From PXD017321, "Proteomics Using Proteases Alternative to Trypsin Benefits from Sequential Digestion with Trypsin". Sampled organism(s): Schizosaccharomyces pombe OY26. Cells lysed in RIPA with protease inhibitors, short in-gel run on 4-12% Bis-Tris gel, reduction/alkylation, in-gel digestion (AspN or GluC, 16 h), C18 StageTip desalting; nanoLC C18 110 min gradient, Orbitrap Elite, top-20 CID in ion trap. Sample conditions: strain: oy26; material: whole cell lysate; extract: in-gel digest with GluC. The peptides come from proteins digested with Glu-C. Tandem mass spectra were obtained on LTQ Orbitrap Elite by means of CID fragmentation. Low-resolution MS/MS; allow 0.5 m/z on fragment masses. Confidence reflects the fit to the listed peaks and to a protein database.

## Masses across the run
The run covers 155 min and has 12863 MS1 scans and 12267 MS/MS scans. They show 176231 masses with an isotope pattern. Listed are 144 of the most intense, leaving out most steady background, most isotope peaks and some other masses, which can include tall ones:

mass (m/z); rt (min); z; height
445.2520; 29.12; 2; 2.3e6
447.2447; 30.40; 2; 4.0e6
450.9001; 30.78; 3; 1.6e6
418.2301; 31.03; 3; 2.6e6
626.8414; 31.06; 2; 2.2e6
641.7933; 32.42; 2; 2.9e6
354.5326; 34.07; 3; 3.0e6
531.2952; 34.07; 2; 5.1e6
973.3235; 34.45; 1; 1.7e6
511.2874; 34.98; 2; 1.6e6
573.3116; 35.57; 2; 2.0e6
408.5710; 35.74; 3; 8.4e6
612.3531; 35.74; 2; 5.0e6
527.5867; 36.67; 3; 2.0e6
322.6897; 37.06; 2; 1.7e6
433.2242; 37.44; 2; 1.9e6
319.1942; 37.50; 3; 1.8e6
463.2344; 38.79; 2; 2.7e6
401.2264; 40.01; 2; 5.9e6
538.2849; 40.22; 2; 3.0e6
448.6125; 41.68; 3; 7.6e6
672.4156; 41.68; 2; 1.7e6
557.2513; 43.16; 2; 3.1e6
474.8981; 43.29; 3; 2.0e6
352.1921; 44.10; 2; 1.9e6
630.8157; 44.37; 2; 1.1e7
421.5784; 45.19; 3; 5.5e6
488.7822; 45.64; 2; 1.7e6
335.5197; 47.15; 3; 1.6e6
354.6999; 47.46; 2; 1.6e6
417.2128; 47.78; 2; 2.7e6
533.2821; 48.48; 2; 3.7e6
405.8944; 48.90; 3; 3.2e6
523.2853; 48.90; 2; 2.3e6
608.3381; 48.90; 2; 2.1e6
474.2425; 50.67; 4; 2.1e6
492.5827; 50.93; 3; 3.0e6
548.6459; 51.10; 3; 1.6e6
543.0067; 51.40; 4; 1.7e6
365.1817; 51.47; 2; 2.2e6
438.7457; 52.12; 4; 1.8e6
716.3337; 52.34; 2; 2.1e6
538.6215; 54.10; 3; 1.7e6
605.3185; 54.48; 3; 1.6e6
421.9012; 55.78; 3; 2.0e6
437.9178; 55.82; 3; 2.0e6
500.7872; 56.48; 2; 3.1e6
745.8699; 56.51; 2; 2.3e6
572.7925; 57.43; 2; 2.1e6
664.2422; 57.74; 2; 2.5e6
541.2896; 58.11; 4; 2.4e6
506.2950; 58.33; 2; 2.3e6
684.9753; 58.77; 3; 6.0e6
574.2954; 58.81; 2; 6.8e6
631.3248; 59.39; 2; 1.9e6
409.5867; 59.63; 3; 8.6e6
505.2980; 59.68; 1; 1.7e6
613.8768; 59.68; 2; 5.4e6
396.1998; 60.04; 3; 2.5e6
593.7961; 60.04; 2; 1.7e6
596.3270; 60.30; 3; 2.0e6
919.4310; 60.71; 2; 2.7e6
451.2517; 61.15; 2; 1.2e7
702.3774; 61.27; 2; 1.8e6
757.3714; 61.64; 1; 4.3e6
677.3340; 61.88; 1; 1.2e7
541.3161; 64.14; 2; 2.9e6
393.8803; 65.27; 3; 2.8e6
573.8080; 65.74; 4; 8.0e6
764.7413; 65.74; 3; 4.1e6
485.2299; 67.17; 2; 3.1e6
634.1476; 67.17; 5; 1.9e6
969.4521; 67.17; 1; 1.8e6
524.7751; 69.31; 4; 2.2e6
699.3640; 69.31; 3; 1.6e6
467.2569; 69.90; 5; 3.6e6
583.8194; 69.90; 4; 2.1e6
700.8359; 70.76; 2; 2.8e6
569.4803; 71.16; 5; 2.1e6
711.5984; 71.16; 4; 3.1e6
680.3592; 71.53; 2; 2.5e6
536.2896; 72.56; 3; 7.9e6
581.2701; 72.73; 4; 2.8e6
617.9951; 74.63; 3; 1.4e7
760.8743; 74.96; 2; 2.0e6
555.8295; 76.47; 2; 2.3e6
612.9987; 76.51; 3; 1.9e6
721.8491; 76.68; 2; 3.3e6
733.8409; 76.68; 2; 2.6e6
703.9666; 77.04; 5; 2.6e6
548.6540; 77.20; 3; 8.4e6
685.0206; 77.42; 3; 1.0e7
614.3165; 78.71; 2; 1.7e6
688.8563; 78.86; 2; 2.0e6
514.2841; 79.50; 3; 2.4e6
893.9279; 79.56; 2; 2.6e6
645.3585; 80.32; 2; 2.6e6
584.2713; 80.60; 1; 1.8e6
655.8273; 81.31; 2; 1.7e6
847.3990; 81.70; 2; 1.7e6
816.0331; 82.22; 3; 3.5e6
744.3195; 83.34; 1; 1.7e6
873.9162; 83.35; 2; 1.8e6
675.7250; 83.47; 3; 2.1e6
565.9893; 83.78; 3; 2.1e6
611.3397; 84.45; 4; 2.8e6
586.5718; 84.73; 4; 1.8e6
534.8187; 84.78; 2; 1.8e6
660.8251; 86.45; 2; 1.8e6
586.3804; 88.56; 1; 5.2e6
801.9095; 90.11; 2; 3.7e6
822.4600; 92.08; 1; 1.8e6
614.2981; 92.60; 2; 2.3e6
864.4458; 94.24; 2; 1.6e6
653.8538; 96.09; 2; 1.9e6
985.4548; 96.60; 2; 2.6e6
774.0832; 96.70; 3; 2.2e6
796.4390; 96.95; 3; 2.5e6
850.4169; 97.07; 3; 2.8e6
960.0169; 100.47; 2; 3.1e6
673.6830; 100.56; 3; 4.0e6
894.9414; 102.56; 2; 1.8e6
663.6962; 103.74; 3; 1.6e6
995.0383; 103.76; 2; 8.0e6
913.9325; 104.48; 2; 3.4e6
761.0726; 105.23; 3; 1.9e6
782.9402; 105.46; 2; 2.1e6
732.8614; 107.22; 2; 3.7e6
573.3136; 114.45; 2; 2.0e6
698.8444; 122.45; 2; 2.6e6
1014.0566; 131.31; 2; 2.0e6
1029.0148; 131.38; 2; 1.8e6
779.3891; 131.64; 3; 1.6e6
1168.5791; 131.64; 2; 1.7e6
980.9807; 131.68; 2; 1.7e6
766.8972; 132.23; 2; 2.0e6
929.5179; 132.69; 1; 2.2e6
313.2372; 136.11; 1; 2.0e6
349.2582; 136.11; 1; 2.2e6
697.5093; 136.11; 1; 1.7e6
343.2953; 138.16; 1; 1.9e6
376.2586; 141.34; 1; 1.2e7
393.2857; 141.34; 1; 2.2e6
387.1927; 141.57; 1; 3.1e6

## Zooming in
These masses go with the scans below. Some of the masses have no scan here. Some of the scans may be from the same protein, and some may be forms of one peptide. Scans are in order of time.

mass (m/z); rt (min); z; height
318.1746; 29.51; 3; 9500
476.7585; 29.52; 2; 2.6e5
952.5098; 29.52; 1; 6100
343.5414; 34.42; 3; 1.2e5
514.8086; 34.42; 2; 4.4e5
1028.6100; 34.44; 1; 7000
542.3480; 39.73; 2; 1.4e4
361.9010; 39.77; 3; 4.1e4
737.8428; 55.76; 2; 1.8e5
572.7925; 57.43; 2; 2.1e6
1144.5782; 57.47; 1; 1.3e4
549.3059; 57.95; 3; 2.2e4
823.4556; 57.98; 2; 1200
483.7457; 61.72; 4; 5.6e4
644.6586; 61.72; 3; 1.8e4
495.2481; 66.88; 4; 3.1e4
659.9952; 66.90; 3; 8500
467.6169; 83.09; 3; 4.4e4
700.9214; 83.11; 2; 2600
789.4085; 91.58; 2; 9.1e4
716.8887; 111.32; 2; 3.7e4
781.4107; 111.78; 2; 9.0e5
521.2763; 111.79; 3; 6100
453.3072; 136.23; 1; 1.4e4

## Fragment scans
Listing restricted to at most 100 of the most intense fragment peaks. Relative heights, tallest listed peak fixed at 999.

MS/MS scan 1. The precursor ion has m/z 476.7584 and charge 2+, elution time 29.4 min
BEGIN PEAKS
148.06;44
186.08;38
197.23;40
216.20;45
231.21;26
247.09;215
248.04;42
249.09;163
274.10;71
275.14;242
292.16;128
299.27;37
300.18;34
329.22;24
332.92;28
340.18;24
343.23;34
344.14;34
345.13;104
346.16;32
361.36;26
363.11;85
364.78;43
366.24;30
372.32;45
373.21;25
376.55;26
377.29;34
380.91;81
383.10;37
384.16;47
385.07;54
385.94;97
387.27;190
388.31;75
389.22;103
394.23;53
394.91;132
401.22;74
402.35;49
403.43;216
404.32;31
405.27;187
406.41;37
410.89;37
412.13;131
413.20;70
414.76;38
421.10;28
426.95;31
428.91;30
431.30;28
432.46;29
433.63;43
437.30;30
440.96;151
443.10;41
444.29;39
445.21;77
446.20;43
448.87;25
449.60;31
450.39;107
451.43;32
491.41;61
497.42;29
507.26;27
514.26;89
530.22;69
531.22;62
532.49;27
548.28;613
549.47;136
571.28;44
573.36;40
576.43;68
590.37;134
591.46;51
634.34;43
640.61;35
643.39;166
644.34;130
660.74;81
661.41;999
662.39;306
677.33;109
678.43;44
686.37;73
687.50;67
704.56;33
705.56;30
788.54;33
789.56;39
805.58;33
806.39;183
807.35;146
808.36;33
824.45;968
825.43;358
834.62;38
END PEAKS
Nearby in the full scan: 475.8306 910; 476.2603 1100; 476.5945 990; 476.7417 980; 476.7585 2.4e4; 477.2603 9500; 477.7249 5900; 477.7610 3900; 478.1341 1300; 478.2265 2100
Ions assigned: y1 (148.06), y2 (249.09), b2-NH3 (275.14), b2 (292.16), y3-H2O (345.13), y3 (363.11), a3 (377.29), b3-H2O (387.27), b7 2+ (403.43), b3 (405.27), b3 isotope (406.41), b4-NH3 (445.21), y5-H2O (530.22), y5 (548.28), y5 isotope (549.47), b5-NH3 (573.36), b5 (590.37), b5 isotope (591.46), y6-H2O (643.39), y6 (661.41), y6 isotope (662.39), b6-H2O (686.37), y7-H2O (806.39), y7 (824.45), y7 isotope (825.43)
Peptide candidates:
1. KYLGKNTE: very strong, 99%
Source protein: Large ribosomal subunit protein uL15A (rpl2802, P36585) (or a close relative)

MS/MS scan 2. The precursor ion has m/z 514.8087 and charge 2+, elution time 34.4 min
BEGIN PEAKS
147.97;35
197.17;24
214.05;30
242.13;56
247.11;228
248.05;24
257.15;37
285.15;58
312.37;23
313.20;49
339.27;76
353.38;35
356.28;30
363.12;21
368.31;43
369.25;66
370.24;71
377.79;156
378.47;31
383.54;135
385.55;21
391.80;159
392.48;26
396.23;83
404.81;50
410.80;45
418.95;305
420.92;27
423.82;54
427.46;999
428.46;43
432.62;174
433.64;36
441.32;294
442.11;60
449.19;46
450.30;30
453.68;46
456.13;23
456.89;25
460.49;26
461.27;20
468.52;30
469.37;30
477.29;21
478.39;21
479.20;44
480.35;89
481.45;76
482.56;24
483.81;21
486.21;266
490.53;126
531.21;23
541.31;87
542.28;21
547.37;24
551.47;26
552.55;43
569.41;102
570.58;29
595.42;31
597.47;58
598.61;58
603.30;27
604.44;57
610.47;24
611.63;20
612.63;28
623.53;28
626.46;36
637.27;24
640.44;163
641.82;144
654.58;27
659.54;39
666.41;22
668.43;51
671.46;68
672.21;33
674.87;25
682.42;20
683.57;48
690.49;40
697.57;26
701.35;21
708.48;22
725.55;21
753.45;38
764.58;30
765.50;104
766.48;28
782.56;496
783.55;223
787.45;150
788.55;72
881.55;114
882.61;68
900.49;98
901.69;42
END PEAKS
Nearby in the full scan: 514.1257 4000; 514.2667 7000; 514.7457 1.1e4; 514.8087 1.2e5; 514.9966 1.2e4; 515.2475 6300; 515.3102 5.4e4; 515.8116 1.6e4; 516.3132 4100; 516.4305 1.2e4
Ions assigned: y1 (147.97), b2 (242.13), y2 (247.11), b3 (370.24), b8 2+ (391.80), b9 2+ (441.32), b4-H2O (480.35), y6 (531.21), b5 (569.41), b5 isotope (570.58), b6 (626.46), b7-NH3 (666.41), b8-H2O (764.58), b8-NH3 (765.50), b8-NH3 isotope (766.48), b8 (782.56), b8 isotope (783.55), y8 (787.45), y8 isotope (788.55), b9 (881.55), y9 (900.49), y9 isotope (901.69)
Peptide candidates:
1. KIKQAGGVVE: very strong, 99%
Source protein: Large ribosomal subunit protein uL15A (rpl2802, P36585) (or a close relative)

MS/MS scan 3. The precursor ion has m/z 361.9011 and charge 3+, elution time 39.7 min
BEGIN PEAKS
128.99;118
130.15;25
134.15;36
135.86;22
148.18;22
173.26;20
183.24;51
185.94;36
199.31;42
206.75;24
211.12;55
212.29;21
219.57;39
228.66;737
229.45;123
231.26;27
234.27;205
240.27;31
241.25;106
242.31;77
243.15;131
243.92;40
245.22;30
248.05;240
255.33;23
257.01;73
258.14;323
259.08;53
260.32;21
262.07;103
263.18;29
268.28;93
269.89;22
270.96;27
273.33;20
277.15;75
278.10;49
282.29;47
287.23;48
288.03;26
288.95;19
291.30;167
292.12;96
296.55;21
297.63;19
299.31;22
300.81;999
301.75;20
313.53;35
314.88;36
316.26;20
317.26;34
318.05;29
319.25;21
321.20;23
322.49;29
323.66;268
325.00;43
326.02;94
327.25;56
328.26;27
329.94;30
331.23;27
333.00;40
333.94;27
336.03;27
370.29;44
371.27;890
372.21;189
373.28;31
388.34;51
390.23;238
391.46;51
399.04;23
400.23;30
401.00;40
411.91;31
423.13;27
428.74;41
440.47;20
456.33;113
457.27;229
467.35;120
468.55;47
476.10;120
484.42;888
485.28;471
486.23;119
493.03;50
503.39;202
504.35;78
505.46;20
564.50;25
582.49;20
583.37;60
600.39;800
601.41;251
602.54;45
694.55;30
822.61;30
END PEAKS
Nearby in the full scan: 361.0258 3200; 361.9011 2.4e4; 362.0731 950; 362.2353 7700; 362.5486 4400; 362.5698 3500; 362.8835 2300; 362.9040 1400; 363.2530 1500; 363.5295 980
Ions assigned: y1 (134.15), b4 2+ or y4-H2O 2+ (243.15), b2 (258.14), y2 (262.07), b5 2+ (291.30), y5 2+ (300.81), b3 (371.27), y3 (390.23), b8 2+ (476.10), b4 (484.42), y4 (503.39), y4 isotope (504.35), y5 (600.39), y5 isotope (601.41), b6 (694.55), b7 (822.61)
Peptide candidates:
1. TRIIPLKKD: very strong, 99%
Source protein: Probable proteasome subunit beta type-6 (pam1, Q9UQY2)

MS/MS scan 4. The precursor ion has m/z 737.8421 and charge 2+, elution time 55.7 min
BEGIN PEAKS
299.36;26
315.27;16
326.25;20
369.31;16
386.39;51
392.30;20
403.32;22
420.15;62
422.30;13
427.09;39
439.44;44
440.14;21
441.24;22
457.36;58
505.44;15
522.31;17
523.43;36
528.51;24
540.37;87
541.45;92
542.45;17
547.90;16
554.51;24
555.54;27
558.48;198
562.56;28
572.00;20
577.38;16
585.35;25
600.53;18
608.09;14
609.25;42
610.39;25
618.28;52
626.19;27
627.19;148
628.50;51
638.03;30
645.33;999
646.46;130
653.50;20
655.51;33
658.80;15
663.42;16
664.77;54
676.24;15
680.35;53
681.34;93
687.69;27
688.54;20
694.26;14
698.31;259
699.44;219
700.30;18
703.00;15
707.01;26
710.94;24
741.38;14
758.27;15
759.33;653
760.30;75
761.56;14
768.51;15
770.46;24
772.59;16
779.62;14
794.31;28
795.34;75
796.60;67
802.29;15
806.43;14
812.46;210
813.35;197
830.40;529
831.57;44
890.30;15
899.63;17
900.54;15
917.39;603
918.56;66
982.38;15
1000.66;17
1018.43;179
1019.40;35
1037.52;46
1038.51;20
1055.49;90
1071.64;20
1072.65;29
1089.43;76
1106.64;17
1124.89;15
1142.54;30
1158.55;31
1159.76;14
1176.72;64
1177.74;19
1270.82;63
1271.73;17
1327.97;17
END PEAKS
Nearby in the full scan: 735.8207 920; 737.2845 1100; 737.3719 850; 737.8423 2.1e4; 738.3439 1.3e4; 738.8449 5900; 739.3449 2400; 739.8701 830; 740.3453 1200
Ions assigned: y4 (420.15), b5-NH3 (440.14), b5 (457.36), b6-H2O (540.37), b6 (558.48), y6-H2O or b7-H2O (627.19), y6 or b7 (645.33), b8-H2O (698.31), y7 (759.33), y7 isotope (760.30), b9-H2O (812.46), y8 (830.40), y8 isotope (831.57), y9 (917.39), y9 isotope (918.56), y10 (1018.43), y10 isotope (1019.40), b11-H2O (1037.52), b11 (1055.49), y11 (1089.43), b12 (1142.54), y12-H2O (1158.55)
Peptide candidates:
1. ANISATSANPQSQGE: very strong, 99%
Source protein: Succinate dehydrogenase [ubiquinone] iron-sulfur subunit, mitochondrial (sdh2, P21911)

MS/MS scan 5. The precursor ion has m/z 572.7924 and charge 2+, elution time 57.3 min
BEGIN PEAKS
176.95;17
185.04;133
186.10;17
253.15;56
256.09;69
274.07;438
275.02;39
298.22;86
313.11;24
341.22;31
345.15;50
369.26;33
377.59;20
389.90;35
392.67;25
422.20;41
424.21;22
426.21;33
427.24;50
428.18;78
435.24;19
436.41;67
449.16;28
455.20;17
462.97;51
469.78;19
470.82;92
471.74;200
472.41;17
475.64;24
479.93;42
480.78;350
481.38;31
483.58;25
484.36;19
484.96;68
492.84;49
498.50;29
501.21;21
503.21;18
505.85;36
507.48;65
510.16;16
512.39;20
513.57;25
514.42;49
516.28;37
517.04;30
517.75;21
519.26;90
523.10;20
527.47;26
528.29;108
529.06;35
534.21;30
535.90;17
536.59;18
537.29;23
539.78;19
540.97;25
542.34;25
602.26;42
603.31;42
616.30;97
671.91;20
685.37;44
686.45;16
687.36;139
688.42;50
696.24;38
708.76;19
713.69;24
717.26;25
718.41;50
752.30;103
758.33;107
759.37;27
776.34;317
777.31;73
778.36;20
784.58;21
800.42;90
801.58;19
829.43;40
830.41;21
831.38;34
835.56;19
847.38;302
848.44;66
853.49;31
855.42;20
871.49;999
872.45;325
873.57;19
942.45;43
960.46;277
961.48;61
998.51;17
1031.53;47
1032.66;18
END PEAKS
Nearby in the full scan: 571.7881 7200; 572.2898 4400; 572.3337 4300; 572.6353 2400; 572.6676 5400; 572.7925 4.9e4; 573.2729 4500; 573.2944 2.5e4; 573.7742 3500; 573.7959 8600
Ions assigned: b2 (185.04), y3-H2O (256.09), y3 (274.07), b3 (298.22), a4 (341.22), y4 (345.15), b4 (369.26), y9-H2O 2+ (471.74), y9 2+ (480.78), b10-H2O 2+ (519.26), b10 2+ (528.29), y6 (616.30), b6 (685.37), b6 isotope (686.45), y7-H2O (758.33), y7 (776.34), y7 isotope (777.31), b7 (800.42), b7 isotope (801.58), y8-H2O (829.43), y8 (847.38), y8 isotope (848.44), b8-H2O (853.49), b8 (871.49), b8 isotope (872.45), y9-H2O (942.45), y9 (960.46), y9 isotope (961.48), y10 (1031.53), y10 isotope (1032.66)
Peptide candidates:
1. IALAC[Carbamidomethyl]RDAPSA: very strong, 99%
Source protein: Eukaryotic translation initiation factor 5A-2 (tif51b, Q9UST4)

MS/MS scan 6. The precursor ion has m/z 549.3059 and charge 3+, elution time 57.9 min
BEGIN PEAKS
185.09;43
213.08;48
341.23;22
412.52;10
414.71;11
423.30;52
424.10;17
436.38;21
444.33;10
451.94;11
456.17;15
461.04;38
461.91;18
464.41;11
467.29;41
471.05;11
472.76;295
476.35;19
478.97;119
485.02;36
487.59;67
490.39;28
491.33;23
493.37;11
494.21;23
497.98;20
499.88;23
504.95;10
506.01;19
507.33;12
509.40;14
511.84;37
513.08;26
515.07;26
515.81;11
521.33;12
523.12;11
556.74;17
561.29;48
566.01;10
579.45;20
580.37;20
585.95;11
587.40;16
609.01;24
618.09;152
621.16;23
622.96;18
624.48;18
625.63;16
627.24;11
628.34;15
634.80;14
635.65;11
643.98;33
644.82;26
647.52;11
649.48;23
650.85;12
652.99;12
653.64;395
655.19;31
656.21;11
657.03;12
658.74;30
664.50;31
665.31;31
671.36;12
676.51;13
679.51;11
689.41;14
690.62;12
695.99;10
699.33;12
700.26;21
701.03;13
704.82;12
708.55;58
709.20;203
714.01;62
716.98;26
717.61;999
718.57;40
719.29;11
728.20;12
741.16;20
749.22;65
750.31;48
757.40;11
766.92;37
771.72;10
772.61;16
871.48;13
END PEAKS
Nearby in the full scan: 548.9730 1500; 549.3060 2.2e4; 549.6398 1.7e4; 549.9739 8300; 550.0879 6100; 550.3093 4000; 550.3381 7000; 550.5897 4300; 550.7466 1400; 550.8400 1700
Ions assigned: a2 (185.09), b2 (213.08), b3 (341.23), y7 2+ (423.30), y12-H2O 3+ (472.76), y4 (490.39), y10 2+ (618.09), y11 2+ (653.64), y12-NH3 2+ (709.20), y12 2+ (717.61), y13 2+ (766.92)
Peptide candidates:
1. LVQANFQRAQTKIE: very strong, 99%
Source protein: Septation protein imp2 (imp2, Q10199)

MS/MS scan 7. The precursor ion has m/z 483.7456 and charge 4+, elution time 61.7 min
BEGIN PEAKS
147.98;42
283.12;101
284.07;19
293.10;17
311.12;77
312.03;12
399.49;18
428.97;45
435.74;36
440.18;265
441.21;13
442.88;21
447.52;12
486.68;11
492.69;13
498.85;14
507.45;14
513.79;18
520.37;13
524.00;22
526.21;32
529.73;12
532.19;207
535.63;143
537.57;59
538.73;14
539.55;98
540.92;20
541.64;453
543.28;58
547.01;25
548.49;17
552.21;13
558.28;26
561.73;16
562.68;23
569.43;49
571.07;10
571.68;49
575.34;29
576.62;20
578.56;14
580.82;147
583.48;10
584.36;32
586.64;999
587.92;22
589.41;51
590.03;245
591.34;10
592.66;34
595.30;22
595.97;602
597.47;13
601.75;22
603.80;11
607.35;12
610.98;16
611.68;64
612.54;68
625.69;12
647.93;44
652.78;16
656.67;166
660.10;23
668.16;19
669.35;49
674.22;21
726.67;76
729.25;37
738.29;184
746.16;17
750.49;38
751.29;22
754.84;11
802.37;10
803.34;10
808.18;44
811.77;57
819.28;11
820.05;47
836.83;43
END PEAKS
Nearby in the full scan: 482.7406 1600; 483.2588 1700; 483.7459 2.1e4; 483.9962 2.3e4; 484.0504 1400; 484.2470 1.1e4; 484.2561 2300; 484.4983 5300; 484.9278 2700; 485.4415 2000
Ions assigned: y1 (147.98), a2 (283.12), b4 (526.21), y14 3+ or b14 3+ (541.64), b10 2+ (612.54), y13-H2O 2+ (738.29)
Peptide candidates:
1. FYQSRADRAKLDGLYE: very strong, 98%
Source protein: Succinate dehydrogenase [ubiquinone] iron-sulfur subunit, mitochondrial (sdh2, P21911)

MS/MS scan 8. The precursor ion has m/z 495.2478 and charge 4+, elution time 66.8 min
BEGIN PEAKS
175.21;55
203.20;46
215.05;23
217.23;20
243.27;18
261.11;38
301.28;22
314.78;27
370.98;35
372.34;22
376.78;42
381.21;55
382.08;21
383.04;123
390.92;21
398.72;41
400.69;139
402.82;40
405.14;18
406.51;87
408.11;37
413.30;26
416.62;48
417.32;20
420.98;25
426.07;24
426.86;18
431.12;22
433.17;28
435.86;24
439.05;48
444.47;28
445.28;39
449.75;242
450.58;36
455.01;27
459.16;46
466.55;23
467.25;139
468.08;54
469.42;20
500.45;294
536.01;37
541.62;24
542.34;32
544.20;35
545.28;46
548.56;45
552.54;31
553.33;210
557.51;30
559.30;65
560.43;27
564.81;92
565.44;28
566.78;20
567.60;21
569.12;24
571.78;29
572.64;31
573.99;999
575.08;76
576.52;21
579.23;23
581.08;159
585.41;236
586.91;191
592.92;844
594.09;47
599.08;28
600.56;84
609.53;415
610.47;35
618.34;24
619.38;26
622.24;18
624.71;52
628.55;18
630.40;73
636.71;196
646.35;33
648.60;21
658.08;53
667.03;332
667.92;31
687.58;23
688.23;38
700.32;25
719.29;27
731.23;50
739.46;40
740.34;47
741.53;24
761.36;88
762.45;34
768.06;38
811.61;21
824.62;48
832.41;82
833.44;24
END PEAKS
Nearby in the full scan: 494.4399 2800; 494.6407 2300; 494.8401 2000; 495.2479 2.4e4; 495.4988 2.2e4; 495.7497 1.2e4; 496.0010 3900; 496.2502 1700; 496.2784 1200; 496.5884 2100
Ions assigned: y2 (261.11), y10 3+ (383.04), y7 2+ or y11 3+ (406.51), y8 2+ (449.75), y9 2+ (500.45), b5 (545.28), y10-H2O 2+ (564.81), y10 2+ (573.99), y16 3+ (592.92), y11-H2O 2+ (600.56), y11 2+ (609.53), y17 3+ (636.71), b6 (646.35), y12 2+ (667.03), y6 (740.34), y6 isotope (741.53), b7 (761.36), b7 isotope (762.45), b8 (832.41), b8 isotope (833.44)
Peptide candidates:
1. AMKITTDAFTSAGERHIE: very strong, 99%
Source protein: Probable proteasome subunit beta type-6 (pam1, Q9UQY2)

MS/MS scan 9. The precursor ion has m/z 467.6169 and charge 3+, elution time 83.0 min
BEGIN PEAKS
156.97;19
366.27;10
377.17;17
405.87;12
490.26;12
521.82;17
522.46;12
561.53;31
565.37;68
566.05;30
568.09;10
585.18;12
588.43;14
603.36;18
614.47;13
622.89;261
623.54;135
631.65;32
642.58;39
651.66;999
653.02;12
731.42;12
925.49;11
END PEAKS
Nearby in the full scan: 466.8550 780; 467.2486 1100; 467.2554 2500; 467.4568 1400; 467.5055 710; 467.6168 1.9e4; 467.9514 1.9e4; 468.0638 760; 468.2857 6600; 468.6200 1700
Ions assigned: y4 (490.26), y10 2+ (565.37), y5 (603.36), y11 2+ (622.89), y12-H2O 2+ (642.58), y12 2+ (651.66), y6 (731.42)
Peptide candidates:
1. VGDSVLVKIITKE: very strong, 99%
Source protein: Probable proteasome subunit beta type-6 (pam1, Q9UQY2)

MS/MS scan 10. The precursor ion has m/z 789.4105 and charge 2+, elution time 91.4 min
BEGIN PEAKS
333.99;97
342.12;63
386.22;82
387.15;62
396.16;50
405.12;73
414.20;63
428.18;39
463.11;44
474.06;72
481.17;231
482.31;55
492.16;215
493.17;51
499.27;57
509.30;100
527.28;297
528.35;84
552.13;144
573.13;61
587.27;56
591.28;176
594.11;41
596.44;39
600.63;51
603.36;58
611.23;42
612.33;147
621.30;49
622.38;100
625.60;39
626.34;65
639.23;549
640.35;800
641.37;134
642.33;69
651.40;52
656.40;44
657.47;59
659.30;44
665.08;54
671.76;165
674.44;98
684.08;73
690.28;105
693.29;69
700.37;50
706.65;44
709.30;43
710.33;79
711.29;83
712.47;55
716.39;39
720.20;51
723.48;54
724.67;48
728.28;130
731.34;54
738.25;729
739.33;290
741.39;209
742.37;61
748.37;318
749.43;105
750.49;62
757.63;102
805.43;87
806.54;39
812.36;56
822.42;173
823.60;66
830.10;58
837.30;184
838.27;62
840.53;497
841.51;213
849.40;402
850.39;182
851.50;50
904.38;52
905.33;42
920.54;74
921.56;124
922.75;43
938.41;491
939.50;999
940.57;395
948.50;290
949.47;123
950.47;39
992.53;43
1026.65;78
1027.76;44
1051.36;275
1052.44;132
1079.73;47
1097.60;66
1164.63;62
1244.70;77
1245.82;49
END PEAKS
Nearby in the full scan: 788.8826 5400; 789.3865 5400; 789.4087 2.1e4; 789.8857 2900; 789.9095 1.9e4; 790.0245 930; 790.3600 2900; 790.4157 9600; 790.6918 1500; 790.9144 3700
Ions assigned: y3 (333.99), a4 (386.22), b4-H2O (396.16), b4 (414.20), y4-H2O (463.11), y4 (481.17), y4 isotope (482.31), a5 (499.27), b5-H2O (509.30), b5 (527.28), b5 isotope (528.35), y5 (552.13), a6 (612.33), b6-H2O (622.38), y6 (639.23), b6 (640.35), b6 isotope (641.37), y7-H2O (720.20), b7-H2O (723.48), y7 (738.25), y7 isotope (739.33), b7 (741.39), b7 isotope (742.37), b8-H2O (822.42), b8-H2O isotope (823.60), y8 (837.30), y8 isotope (838.27), b8 (840.53), b8 isotope (841.51), b9-H2O (921.56), b9-H2O isotope (922.75), y9 (938.41), b9 (939.50), b9 isotope (940.57), b10 (1026.65), b10 isotope (1027.76), y10 (1051.36), y10 isotope (1052.44), b11 (1097.60), y11 (1164.63), b12 (1244.70), b12 isotope (1245.82)
Peptide candidates:
1. GKDLIITVVSAM[Oxidation]GEE: very strong, 99%
Source protein: Eukaryotic translation initiation factor 5A-2 (tif51b, Q9UST4)

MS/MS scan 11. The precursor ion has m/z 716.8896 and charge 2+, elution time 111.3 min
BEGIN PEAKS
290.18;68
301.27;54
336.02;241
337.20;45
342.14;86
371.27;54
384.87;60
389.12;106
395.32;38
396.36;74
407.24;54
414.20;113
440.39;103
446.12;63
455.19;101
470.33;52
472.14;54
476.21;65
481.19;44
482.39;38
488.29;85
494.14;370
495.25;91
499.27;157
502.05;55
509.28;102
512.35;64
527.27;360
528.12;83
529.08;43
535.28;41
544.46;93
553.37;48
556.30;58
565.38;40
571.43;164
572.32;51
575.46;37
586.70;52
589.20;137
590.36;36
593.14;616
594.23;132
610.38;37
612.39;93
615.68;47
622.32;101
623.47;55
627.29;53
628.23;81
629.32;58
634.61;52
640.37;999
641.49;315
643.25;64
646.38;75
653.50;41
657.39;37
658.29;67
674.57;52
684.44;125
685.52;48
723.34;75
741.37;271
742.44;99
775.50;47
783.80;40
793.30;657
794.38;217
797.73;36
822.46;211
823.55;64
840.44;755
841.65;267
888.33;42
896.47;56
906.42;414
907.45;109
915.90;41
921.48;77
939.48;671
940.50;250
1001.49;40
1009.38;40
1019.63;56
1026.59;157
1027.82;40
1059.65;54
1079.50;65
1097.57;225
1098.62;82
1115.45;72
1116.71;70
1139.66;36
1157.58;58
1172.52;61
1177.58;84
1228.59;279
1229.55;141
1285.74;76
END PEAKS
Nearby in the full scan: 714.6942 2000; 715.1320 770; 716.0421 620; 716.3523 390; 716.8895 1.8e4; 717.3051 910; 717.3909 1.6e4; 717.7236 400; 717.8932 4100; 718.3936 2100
Compared with scan 10, the neutral mass is about 145.04 Da lighter. Shared peaks include scan 10's b4, b5, b6, b7, b8, b9, b10 and b11. Moved by the same mass: that scan's y4 to 336.02 (y3 here), y6 to 494.14 (y5 here), y7 to 593.14 (y6 here), y9 to 793.30 (y8 here), y10 to 906.42 (y9 here).
Ions assigned: y3 (336.02), y4-H2O (389.12), b4 (414.20), y5 (494.14), y5 isotope (495.25), a5 (499.27), b5-H2O (509.28), b5 (527.27), b5 isotope (528.12), y6 (593.14), y6 isotope (594.23), a6 (612.39), b6-H2O (622.32), b6-H2O isotope (623.47), b6 (640.37), b6 isotope (641.49), b7-H2O (723.34), b7 (741.37), b7 isotope (742.44), y8 (793.30), y8 isotope (794.38), b8-H2O (822.46), b8 (840.44), y9-H2O (888.33), y9 (906.42), y9 isotope (907.45), b9-H2O (921.48), b9 (939.48), b9 isotope (940.50), y10-H2O (1001.49), b10 (1026.59), b11-H2O (1079.50), b11 (1097.57), b11 isotope (1098.62), b12 (1228.59), b13 (1285.74)
Peptide candidates:
1. GKDLIITVVSAMGE: very strong, 99%
Source protein: Eukaryotic translation initiation factor 5A-2 (tif51b, Q9UST4)

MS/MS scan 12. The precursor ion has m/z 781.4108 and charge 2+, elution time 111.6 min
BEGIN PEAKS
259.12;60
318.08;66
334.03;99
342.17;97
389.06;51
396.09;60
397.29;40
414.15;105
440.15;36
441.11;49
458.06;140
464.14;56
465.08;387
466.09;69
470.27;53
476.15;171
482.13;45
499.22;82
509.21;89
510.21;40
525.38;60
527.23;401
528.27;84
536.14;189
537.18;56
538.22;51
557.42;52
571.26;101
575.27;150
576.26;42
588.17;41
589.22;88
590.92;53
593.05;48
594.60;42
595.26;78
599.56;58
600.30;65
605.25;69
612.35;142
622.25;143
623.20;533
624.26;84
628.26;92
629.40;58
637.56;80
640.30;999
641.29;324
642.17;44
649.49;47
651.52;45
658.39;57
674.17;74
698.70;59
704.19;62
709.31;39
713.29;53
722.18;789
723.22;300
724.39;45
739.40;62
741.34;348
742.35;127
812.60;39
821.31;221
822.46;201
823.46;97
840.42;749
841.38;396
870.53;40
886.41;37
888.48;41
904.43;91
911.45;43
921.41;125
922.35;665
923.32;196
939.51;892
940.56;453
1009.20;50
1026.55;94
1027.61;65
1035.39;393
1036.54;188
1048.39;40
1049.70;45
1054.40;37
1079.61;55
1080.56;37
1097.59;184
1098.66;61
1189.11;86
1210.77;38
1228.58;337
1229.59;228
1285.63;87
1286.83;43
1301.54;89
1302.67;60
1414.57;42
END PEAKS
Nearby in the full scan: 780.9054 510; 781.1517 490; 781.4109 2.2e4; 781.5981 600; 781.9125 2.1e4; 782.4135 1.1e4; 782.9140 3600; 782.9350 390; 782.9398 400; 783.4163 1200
Against scan 10, the neutral mass is about 16.00 Da lighter. The peaks in common include that scan's b5, b6, b7, b8, b9, b10, b11 and y3. Moved by the same mass: scan 10's b12 to 1228.58, y4 to 465.08, y5 to 536.14, y6 to 623.20, y7 to 722.18.
Ions assigned: y3 (334.03), b4-H2O (396.09), b4 (414.15), y4 (465.08), y4 isotope (466.09), a5 (499.22), b5-H2O (509.21), b5 (527.23), b5 isotope (528.27), y5 (536.14), y5 isotope (537.18), a6 (612.35), b6-H2O (622.25), y6 (623.20), y6 isotope (624.26), b6 (640.30), b6 isotope (641.29), y7-H2O (704.19), y7 (722.18), y7 isotope (723.22), b7 (741.34), b7 isotope (742.35), y8 (821.31), b8 (840.42), b8 isotope (841.38), b9-H2O (921.41), y9 (922.35), y9 isotope (923.32), b9 (939.51), b9 isotope (940.56), b10 (1026.55), b10 isotope (1027.61), y10 (1035.39), y10 isotope (1036.54), b11-H2O (1079.61), b11 (1097.59), b11 isotope (1098.66), b12 (1228.58), b12 isotope (1229.59), b13 (1285.63), b14 (1414.57)
Peptide candidates:
1. GKDLIITVVSAMGEE: very strong, 99%
Source protein: Eukaryotic translation initiation factor 5A-2 (tif51b, Q9UST4)

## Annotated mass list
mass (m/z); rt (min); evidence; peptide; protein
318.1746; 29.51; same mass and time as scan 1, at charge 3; KYLGKNTE; rpl2802 (or a close relative)
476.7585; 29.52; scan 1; KYLGKNTE; rpl2802 (or a close relative)
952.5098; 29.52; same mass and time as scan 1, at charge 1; KYLGKNTE; rpl2802 (or a close relative)
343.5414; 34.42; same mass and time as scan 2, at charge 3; KIKQAGGVVE; rpl2802 (or a close relative)
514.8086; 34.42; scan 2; KIKQAGGVVE; rpl2802 (or a close relative)
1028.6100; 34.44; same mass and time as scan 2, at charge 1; KIKQAGGVVE; rpl2802 (or a close relative)
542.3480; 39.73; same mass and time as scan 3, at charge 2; TRIIPLKKD; pam1
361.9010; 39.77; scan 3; TRIIPLKKD; pam1
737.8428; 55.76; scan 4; ANISATSANPQSQGE; sdh2
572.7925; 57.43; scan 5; IALAC[Carbamidomethyl]RDAPSA; tif51b
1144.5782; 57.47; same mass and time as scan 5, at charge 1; IALAC[Carbamidomethyl]RDAPSA; tif51b
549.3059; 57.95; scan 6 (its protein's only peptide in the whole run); LVQANFQRAQTKIE; imp2 (rests on one peptide)
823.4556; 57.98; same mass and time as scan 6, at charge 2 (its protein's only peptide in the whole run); LVQANFQRAQTKIE; imp2 (rests on one peptide)
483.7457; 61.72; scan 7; FYQSRADRAKLDGLYE; sdh2
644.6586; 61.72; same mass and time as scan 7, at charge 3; FYQSRADRAKLDGLYE; sdh2
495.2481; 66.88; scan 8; AMKITTDAFTSAGERHIE; pam1
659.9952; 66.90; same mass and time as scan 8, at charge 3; AMKITTDAFTSAGERHIE; pam1
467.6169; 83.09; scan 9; VGDSVLVKIITKE; pam1
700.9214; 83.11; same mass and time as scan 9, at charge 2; VGDSVLVKIITKE; pam1
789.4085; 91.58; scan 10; GKDLIITVVSAM[Oxidation]GEE; tif51b
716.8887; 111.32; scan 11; GKDLIITVVSAMGE; tif51b
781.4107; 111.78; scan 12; GKDLIITVVSAMGEE; tif51b
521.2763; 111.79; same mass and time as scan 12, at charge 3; GKDLIITVVSAMGEE; tif51b
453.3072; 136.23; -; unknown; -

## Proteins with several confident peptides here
- Scans 1 and 2: 2 peptides of Large ribosomal subunit protein uL15A (rpl2802, P36585). These scans cover residues 89-96 and 136-145 of its 148 residues. Each could also come from a close relative.
- Scans 3, 8 and 9: 3 peptides of Probable proteasome subunit beta type-6 (pam1, Q9UQY2). These scans cover residues 183-213 and 217-225 of its 225 residues.
- Scans 4 and 7: 2 peptides of Succinate dehydrogenase [ubiquinone] iron-sulfur subunit, mitochondrial (sdh2, P21911). These scans cover residues 28-42 and 172-187 of its 275 residues.
- Scans 5, 10, 11 and 12: 3 peptides of Eukaryotic translation initiation factor 5A-2 (tif51b, Q9UST4). These scans cover residues 144-169 of its 169 residues.